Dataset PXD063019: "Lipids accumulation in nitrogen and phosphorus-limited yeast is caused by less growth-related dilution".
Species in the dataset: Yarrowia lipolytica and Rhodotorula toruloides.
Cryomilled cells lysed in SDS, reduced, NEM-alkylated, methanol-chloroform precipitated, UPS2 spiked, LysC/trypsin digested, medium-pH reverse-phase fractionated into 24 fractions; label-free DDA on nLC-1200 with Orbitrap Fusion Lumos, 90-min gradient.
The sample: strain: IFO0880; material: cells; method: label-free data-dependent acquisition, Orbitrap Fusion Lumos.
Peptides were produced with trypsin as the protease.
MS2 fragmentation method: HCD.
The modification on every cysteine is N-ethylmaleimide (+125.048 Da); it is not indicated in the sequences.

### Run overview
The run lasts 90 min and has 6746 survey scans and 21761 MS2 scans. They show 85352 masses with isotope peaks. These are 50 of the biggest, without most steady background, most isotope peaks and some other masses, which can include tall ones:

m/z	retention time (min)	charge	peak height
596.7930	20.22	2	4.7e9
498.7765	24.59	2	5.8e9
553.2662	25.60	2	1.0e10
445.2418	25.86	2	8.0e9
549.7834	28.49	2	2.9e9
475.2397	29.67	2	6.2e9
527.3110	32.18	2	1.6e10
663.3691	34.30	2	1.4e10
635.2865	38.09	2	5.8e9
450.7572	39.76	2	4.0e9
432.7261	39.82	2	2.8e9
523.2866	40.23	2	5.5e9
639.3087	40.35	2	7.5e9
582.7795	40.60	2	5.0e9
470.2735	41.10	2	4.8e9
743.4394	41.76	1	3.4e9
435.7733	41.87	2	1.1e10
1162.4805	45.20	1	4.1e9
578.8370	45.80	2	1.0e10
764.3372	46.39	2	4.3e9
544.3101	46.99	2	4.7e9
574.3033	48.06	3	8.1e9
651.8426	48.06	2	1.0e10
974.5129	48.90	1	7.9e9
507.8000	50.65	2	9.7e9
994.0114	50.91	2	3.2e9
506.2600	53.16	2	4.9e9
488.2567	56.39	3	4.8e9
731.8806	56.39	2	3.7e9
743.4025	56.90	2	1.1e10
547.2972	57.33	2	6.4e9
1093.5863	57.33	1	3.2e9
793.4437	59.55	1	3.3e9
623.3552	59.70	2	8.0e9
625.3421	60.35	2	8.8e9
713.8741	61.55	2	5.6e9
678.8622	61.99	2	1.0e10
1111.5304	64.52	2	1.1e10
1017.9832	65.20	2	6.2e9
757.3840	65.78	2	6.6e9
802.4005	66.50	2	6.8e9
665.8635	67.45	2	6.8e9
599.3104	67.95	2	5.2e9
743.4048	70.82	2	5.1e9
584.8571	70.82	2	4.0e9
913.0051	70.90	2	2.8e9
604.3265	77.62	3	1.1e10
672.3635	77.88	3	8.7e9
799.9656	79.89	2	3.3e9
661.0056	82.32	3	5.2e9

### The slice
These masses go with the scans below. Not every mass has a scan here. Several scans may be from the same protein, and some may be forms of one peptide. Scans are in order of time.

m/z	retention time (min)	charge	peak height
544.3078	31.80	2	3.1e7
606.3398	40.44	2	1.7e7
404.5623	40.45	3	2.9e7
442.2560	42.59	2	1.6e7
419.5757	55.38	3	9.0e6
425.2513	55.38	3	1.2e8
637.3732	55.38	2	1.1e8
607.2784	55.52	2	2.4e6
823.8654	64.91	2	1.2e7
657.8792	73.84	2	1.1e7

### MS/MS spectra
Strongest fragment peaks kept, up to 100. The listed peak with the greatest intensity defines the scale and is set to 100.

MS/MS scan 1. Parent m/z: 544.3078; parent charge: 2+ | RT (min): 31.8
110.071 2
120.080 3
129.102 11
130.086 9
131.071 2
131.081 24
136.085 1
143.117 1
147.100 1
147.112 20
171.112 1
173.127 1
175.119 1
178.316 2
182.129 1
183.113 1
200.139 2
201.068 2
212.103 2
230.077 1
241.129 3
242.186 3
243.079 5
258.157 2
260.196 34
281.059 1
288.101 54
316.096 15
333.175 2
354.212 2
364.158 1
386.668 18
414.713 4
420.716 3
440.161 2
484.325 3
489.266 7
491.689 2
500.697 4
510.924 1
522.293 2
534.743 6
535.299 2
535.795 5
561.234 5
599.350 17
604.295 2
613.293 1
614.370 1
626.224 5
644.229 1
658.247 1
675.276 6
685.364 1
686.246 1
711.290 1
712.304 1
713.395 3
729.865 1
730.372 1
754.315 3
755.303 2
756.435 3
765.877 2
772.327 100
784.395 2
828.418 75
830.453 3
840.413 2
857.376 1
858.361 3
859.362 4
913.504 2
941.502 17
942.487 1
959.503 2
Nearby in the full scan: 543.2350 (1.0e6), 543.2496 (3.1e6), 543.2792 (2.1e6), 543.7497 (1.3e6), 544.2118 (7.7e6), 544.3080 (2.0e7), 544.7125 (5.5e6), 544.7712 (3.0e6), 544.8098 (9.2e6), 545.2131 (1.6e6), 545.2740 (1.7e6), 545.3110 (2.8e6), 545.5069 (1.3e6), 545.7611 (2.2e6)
Candidates:
- TRLIDNDLK	firm, 99%
Source protein: 26S proteasome regulatory subunit 6A (RHTO0S_34e00474g, A0A061BK70)
Assignments: y1-H2O 129.102; y1-NH3 130.086; y1 147.112; b2-NH3 241.129; y2-H2O 242.186; b2 258.157; y2 260.196; b3-NH3 354.212; b7²⁺ 414.713; b4 484.325; y4 489.266; p-H2O²⁺ 535.299; p-NH3²⁺ 535.795; b5 599.350; y5 604.295; b6 713.395; b7 828.418; y7 830.453; a8 913.504; b8 941.502
Likely co-fragmented peptide: SCPNCGEK (2+), giving b2 316.096; y3 333.175; y4 561.234; y5 675.276; y6 772.327

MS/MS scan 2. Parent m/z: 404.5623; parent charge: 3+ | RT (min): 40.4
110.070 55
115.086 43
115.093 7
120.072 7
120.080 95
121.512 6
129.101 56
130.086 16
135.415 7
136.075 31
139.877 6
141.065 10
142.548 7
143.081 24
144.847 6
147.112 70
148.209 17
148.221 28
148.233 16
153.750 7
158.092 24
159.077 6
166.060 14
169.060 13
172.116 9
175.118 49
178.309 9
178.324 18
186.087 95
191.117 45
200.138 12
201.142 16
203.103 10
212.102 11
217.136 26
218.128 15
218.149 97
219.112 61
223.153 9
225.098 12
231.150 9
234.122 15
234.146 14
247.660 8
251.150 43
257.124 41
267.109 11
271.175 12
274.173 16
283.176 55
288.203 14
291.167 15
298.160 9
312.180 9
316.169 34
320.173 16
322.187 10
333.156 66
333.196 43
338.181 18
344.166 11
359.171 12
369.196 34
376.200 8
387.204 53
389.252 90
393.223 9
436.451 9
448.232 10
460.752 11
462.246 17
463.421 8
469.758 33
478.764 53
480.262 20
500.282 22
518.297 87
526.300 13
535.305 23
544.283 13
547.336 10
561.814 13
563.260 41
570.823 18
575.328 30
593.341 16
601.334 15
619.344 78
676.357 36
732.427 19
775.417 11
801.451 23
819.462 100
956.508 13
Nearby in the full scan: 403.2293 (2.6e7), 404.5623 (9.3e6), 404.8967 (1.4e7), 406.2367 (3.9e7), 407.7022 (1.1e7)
Candidates:
- AALHSITETLR	firm, 99%
Source protein: Oxidoreductase (AAT19DRAFT_15575, A0A2T0A7L4)
Assignments: H immonium 110.070; a2 115.086; b2 143.081; y1-NH3 158.092; y1 175.118; y2-NH3 271.175; y2 288.203; LHS-H2O internal 320.173; ALH internal 322.187; LHS internal 338.181; y3 389.252; b4 393.223; b5-H2O 462.246; y8-H2O²⁺ 469.758; y8²⁺ 478.764; b5 480.262; y4-H2O 500.282; y4 518.297; y9-H2O²⁺ 526.300; y9²⁺ 535.305; y10-H2O²⁺ 561.814; y10²⁺ 570.823; b6-H2O 575.328; b6 593.341; y5-H2O 601.334; y5 619.344; y6 732.427; y7-H2O 801.451; y7 819.462; y8 956.508

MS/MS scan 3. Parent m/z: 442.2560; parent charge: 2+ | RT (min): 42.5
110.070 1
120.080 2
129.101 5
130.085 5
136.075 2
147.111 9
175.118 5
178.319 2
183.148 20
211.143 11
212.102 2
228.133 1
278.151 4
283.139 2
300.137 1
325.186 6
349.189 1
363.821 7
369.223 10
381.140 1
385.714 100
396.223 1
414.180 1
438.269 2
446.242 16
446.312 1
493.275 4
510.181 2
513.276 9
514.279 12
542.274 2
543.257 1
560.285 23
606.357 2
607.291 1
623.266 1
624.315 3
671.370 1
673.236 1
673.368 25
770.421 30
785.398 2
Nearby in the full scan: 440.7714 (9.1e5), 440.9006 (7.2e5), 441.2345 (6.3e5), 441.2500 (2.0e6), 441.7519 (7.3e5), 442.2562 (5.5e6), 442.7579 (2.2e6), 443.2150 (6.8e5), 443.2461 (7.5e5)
Candidates:
- LPINPAMK	firm, 99%
Source protein: Phosphatidylinositol-glycan biosynthesis class S protein-domain containing protein (FGENESH: predicted gene_3.275, A0A0K3CAQ4)
Assignments: y1-H2O 129.101; y1-NH3 130.085; y1 147.111; a2 183.148; b2 211.143; NP internal 212.102; IN internal 228.133; y2 278.151; NPA internal 283.139; PAM internal 300.137; PIN internal 325.186; y3 349.189; y7²⁺ 385.714; INPA internal 396.223; NPAM internal 414.180; b4 438.269; y4 446.242; PINPA internal 493.275; y5-NH3 543.257; y5 560.285; b6 606.357; PINPAM internal 624.315; y6 673.368; y7 770.421

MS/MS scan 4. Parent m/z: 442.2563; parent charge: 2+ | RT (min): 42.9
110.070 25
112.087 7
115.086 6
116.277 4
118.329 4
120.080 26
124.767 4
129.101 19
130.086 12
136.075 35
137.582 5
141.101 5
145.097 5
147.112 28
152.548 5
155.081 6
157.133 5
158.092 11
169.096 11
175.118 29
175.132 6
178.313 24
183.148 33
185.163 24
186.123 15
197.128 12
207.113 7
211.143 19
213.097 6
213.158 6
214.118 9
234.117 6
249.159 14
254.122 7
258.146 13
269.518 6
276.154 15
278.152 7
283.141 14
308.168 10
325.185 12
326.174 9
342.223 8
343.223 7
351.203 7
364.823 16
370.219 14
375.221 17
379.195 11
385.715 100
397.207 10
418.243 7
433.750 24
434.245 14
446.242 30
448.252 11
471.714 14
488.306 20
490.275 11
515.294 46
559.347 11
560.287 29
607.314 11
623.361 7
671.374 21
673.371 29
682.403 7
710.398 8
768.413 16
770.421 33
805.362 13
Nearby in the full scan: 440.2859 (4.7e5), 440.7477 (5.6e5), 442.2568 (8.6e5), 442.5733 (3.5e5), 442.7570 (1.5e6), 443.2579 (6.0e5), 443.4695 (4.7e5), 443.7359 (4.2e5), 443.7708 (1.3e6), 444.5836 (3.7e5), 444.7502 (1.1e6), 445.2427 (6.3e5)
Same precursor as scan 3 and at about the same time. Shared peaks include scan 3's b2, y1, y2, y4, y5, y6, y7 and y7²⁺.
Candidates:
- LPINPAMK	firm, 99%
Source protein: Phosphatidylinositol-glycan biosynthesis class S protein-domain containing protein (FGENESH: predicted gene_3.275, A0A0K3CAQ4)
Assignments: y1-H2O 129.101; y1-NH3 130.086; y1 147.112; a2 183.148; b2 211.143; y2 278.152; NPA internal 283.141; PIN internal 325.185; y7²⁺ 385.715; y4 446.242; y5 560.287; y6 673.371; y7 770.421

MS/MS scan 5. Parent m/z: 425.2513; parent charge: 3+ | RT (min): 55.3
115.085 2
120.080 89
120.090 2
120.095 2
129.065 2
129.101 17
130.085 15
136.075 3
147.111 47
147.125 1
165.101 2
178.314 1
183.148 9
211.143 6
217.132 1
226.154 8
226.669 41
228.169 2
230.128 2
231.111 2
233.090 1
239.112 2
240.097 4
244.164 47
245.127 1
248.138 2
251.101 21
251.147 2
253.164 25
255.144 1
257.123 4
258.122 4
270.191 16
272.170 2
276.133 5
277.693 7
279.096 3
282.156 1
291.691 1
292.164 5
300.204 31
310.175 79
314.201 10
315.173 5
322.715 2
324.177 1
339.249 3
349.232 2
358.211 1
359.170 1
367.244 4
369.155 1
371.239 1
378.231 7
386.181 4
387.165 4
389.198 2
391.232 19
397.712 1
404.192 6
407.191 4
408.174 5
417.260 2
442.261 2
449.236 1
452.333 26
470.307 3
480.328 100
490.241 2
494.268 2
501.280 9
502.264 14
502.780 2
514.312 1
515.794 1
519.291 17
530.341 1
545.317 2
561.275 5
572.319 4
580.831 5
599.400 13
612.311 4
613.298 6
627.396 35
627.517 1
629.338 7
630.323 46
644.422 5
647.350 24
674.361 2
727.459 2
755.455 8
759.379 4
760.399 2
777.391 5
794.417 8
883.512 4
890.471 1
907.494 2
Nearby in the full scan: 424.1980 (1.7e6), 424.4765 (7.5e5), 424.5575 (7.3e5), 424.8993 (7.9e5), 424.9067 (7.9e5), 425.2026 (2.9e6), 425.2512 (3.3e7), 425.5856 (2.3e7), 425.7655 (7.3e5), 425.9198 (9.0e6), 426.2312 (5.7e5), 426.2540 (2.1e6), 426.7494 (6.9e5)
Candidates:
- LRPLFQQFPK	firm, 99%
Source protein: Activatorof Hsp90 ATPase, N-terminal domain containing protein (Rt10032_c16g5653, A0A511KP51)
Assignments: F immonium 120.080; y1-H2O 129.101; y1-NH3 130.085; y1 147.111; PL-CO internal 183.148; PL internal 211.143; FP-CO internal 217.132; y2-H2O 226.154; y2 244.164; FP internal 245.127; FQ-CO internal 248.138; b2-NH3 253.164; QQ internal 257.123; b2 270.191; FQ internal 276.133; b5²⁺ 314.201; y5²⁺ 324.177; a3 339.249; b3-H2O 349.232; PLF internal 358.211; b3 367.244; b6²⁺ 378.231; y6-NH3²⁺ 389.198; y3 391.232; y6²⁺ 397.712; FQQ internal 404.192; b7²⁺ 442.261; a4 452.333; b4 480.328; y8-NH3²⁺ 494.268; y4-H2O 501.280; y4-NH3 502.264; y8²⁺ 502.780; RPLF internal 514.312; b8²⁺ 515.794; y4 519.291; y9-NH3²⁺ 572.319; y9²⁺ 580.831; a5 599.400; b5 627.396; y5-NH3 630.323; y5 647.350; a6 727.459; b6 755.455; y6-NH3 777.391; y6 794.417; b7 883.512; y7-NH3 890.471; y7 907.494

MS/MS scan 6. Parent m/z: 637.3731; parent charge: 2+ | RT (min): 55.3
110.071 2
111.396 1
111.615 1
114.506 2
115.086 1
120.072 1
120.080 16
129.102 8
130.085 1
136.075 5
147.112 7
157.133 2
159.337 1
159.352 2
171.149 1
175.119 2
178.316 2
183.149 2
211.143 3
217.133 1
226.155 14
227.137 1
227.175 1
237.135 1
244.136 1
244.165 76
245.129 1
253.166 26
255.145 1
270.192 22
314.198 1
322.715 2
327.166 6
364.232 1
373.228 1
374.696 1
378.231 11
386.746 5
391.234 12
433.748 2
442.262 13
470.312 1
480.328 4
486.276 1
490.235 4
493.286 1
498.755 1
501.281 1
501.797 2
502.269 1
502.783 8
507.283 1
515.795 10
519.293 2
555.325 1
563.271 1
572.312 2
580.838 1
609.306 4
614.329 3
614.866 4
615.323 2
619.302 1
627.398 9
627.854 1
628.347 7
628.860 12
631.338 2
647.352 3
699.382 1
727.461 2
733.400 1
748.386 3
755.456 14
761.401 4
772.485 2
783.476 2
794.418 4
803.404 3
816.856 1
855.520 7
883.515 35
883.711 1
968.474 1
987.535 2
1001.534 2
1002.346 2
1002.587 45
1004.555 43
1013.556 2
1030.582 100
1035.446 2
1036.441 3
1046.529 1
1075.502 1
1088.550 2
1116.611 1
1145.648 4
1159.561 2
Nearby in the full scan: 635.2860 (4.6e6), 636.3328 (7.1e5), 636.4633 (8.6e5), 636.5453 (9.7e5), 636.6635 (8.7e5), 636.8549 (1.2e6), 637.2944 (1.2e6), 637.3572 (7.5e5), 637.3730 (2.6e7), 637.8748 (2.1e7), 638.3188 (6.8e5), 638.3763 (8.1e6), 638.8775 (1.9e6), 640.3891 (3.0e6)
The same neutral mass as scan 5, at another charge and at about the same time. Recurring here: that scan's b8²⁺, y1, y2, y3, y4, y5, y6 and y8²⁺.
Candidates:
- LRPLFQQFPK	firm, 99%
Source protein: Activatorof Hsp90 ATPase, N-terminal domain containing protein (Rt10032_c16g5653, A0A511KP51)
Assignments: F immonium 120.080; y1-H2O 129.102; y1-NH3 130.085; y1 147.112; PL-CO internal 183.149; PL internal 211.143; FP-CO internal 217.133; y2-H2O 226.155; y2-NH3 227.137; y2 244.165; FP internal 245.129; b2-NH3 253.166; b2 270.192; b6²⁺ 378.231; y3 391.234; b7-NH3²⁺ 433.748; b7²⁺ 442.262; b4 480.328; y4-H2O 501.281; y4-NH3 502.269; y8²⁺ 502.783; b8-NH3²⁺ 507.283; b8²⁺ 515.795; y4 519.293; PLFQQ internal 614.329; b5 627.398; p-NH3²⁺ 628.860; y5 647.352; a6 727.461; b6 755.456; PLFQQF internal 761.401; y6 794.418; a7 855.520; b7 883.515; y8-NH3 987.535; a8 1002.587; y8 1004.555; b8-NH3 1013.556; b8 1030.582

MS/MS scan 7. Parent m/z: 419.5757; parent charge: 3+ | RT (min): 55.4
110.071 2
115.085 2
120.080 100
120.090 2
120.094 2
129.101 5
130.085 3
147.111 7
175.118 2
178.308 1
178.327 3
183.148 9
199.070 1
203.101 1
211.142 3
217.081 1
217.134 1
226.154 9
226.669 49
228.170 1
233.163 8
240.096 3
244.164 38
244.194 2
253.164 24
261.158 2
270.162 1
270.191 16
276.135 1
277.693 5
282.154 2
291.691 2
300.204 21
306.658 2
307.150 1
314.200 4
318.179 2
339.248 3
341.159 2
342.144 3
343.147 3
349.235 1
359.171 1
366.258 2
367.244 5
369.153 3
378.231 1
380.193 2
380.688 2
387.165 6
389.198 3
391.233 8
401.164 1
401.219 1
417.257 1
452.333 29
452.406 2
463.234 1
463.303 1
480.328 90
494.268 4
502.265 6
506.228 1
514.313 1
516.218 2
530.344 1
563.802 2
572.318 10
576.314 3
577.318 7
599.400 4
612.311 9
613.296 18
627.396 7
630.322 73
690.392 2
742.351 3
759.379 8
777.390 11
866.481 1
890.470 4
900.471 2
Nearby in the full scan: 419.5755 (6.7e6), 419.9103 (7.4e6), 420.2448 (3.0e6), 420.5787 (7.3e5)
Relative to scan 6, this peptide measures about 17.03 Da lighter. Shared peaks include that scan's b2, b4, b5, b6²⁺, y1, y2 and y3. Shifted by that mass, divided by the ion's charge: scan 6's b7 to 866.481, y4 to 502.265, y5 to 630.322, y6 to 777.390, y8²⁺ to 494.268.
Candidates:
- LRPLFQQ(-nh3)FPK	fair, 80%
- LRPLFQ(-nh3)QFPK	speculative, 10%
The doubt is over which residue is modified.
Source protein: Activatorof Hsp90 ATPase, N-terminal domain containing protein (Rt10032_c16g5653, A0A511KP51)
Assignments for the leading candidate: F immonium 120.080; y1-H2O 129.101; y1-NH3 130.085; y1 147.111; b3-H2O²⁺ 175.118; PL-CO internal 183.148; PL internal 211.142; y2-H2O 226.154; LF-CO internal 233.163; QQ(-nh3) internal 240.096; y2 244.164; b2-NH3 253.164; LF internal 261.158; b2 270.191; FQ internal 276.135; y5-NH3²⁺ 307.150; b5²⁺ 314.200; a3 339.248; b3-H2O 349.235; b3 367.244; b6²⁺ 378.231; y6-NH3²⁺ 380.688; FQQ(-nh3) internal 387.165; y6²⁺ 389.198; y3 391.233; a4 452.333; b4-NH3 463.303; b4 480.328; y8²⁺ 494.268; y4 502.265; RPLF internal 514.313; y9-NH3²⁺ 563.802; y9²⁺ 572.318; a5 599.400; y5-NH3 613.296; b5 627.396; y5 630.322; y6 777.390; b7 866.481; y7 890.470

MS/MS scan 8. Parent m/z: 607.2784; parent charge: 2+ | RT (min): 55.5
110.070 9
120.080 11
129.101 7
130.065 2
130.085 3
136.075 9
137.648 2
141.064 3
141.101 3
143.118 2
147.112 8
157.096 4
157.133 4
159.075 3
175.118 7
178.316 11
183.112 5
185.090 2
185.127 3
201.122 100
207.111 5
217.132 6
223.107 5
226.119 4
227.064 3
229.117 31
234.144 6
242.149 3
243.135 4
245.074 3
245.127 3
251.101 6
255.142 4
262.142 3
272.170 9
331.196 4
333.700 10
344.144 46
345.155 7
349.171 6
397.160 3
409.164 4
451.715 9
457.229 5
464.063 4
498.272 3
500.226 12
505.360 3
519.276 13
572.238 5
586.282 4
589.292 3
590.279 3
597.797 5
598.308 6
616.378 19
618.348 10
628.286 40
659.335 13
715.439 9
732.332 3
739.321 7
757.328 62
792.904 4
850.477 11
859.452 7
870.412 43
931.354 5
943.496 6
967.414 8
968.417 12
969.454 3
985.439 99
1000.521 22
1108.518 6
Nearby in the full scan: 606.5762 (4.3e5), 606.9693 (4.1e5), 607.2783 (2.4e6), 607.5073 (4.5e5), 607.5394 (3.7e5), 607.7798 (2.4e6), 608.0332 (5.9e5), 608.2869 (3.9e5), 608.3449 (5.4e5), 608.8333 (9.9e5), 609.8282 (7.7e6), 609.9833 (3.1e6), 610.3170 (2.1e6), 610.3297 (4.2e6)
Candidates:
- DLDLEQCPR	firm, 99%
Source protein: Golgi transport protein Sly1 (Rt10032_c07g3162, A0A511KGV4)
Assignments: y1 175.118; a2 201.122; b2 229.117; LE internal 243.135; y2-NH3 255.142; y2 272.170; b3 344.144; b4 457.229; y3 500.226; y4 628.286; y5-H2O 739.321; y5 757.328; y6 870.412; y7-NH3 968.417; y7 985.439

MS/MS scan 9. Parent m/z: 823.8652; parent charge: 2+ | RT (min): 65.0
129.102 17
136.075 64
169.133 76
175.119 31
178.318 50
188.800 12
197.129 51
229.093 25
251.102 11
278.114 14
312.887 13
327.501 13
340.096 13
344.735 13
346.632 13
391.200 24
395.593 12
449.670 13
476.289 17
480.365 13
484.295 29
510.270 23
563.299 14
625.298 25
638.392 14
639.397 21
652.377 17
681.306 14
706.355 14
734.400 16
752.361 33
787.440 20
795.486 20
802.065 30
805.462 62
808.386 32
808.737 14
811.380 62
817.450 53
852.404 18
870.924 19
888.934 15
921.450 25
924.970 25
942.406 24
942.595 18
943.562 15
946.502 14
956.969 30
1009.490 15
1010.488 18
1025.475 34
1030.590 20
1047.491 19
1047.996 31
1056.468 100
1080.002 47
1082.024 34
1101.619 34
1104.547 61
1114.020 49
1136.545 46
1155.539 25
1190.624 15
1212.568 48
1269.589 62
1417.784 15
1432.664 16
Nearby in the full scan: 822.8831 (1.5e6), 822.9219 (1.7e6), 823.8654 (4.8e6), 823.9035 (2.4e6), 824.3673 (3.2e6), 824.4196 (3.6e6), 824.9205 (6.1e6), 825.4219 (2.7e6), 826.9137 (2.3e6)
Candidates:
- VDYGGVNMWDTYAR	firm, 99%
Source protein: Probable quinone oxidoreductase (FGENESH: predicted gene_4.134, A0A0K3CD40)
Assignments: Y immonium 136.075; y1 175.119; YGG internal 278.114; y4 510.270; y5 625.298; y6 811.380; y7 942.406; y8 1056.468; y9 1155.539; y10 1212.568; y11 1269.589; y12 1432.664

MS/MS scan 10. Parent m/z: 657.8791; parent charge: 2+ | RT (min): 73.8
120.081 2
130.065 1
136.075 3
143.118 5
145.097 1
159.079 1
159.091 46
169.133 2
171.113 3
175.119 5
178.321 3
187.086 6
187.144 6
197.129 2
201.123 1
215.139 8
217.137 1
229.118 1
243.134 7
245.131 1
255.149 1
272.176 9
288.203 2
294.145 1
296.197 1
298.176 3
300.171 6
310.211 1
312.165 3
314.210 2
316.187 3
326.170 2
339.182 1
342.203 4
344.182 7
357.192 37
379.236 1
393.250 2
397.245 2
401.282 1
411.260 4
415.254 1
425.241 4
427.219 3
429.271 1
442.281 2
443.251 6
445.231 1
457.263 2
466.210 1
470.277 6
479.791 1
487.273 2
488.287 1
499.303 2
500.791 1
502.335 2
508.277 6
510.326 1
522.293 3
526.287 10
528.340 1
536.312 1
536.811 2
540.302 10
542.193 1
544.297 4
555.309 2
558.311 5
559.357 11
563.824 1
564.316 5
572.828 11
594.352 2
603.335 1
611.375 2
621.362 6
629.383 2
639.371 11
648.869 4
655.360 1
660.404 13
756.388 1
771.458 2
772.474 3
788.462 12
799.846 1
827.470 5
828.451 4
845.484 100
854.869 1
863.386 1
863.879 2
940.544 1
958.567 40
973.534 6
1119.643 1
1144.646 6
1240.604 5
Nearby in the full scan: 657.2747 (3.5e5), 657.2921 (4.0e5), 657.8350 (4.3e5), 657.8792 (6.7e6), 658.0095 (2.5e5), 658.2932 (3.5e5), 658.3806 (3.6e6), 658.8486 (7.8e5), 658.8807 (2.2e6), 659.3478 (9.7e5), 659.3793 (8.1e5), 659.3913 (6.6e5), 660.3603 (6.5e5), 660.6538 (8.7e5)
Candidates:
- GLWLGQTGTLIR	firm, 99%
Source protein: RHTO0S06e08042g1_1 (RHTO0S_06e08042g, A0A061B2R3)
Assignments: a2 143.118; W immonium 159.091; b2 171.113; y1 175.119; TL-CO internal 187.144; TL-H2O internal 197.129; TL internal 215.139; LW-CO internal 272.176; y2 288.203; LW internal 300.171; b3-H2O 339.182; b3 357.192; a4 442.281; b4 470.277; y9²⁺ 479.791; y4 502.335; y5 559.357; y10-H2O²⁺ 563.824; y10-NH3²⁺ 564.316; y10²⁺ 572.828; p-H2O²⁺ 648.869; b6 655.360; y6 660.404; y7 788.462; y8-H2O 827.470; y8-NH3 828.451; y8 845.484; y9 958.567; y10 1144.646

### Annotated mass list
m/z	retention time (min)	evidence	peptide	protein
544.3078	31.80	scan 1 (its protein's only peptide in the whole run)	TRLIDNDLK	26S proteasome regulatory subunit 6A (A0A061BK70) (rests on one peptide)
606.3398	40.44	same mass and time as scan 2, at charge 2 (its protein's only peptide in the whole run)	AALHSITETLR	Oxidoreductase (A0A2T0A7L4) (rests on one peptide)
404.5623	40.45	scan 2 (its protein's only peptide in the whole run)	AALHSITETLR	Oxidoreductase (A0A2T0A7L4) (rests on one peptide)
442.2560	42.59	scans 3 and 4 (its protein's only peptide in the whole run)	LPINPAMK	Phosphatidylinositol-glycan biosynthesis class S protein-domain containing protein (A0A0K3CAQ4) (rests on one peptide)
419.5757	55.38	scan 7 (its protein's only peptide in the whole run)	LRPLFQQ(-nh3)FPK (site uncertain)	Activatorof Hsp90 ATPase, N-terminal domain containing protein (A0A511KP51) (rests on one peptide)
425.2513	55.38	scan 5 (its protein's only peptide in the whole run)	LRPLFQQFPK	Activatorof Hsp90 ATPase, N-terminal domain containing protein (A0A511KP51) (rests on one peptide)
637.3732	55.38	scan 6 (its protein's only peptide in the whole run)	LRPLFQQFPK	Activatorof Hsp90 ATPase, N-terminal domain containing protein (A0A511KP51) (rests on one peptide)
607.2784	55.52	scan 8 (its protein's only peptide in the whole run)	DLDLEQCPR	Golgi transport protein Sly1 (A0A511KGV4) (rests on one peptide)
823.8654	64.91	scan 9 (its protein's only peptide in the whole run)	VDYGGVNMWDTYAR	Probable quinone oxidoreductase (A0A0K3CD40) (rests on one peptide)
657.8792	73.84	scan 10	GLWLGQTGTLIR	RHTO0S06e08042g1_1 (A0A061B2R3)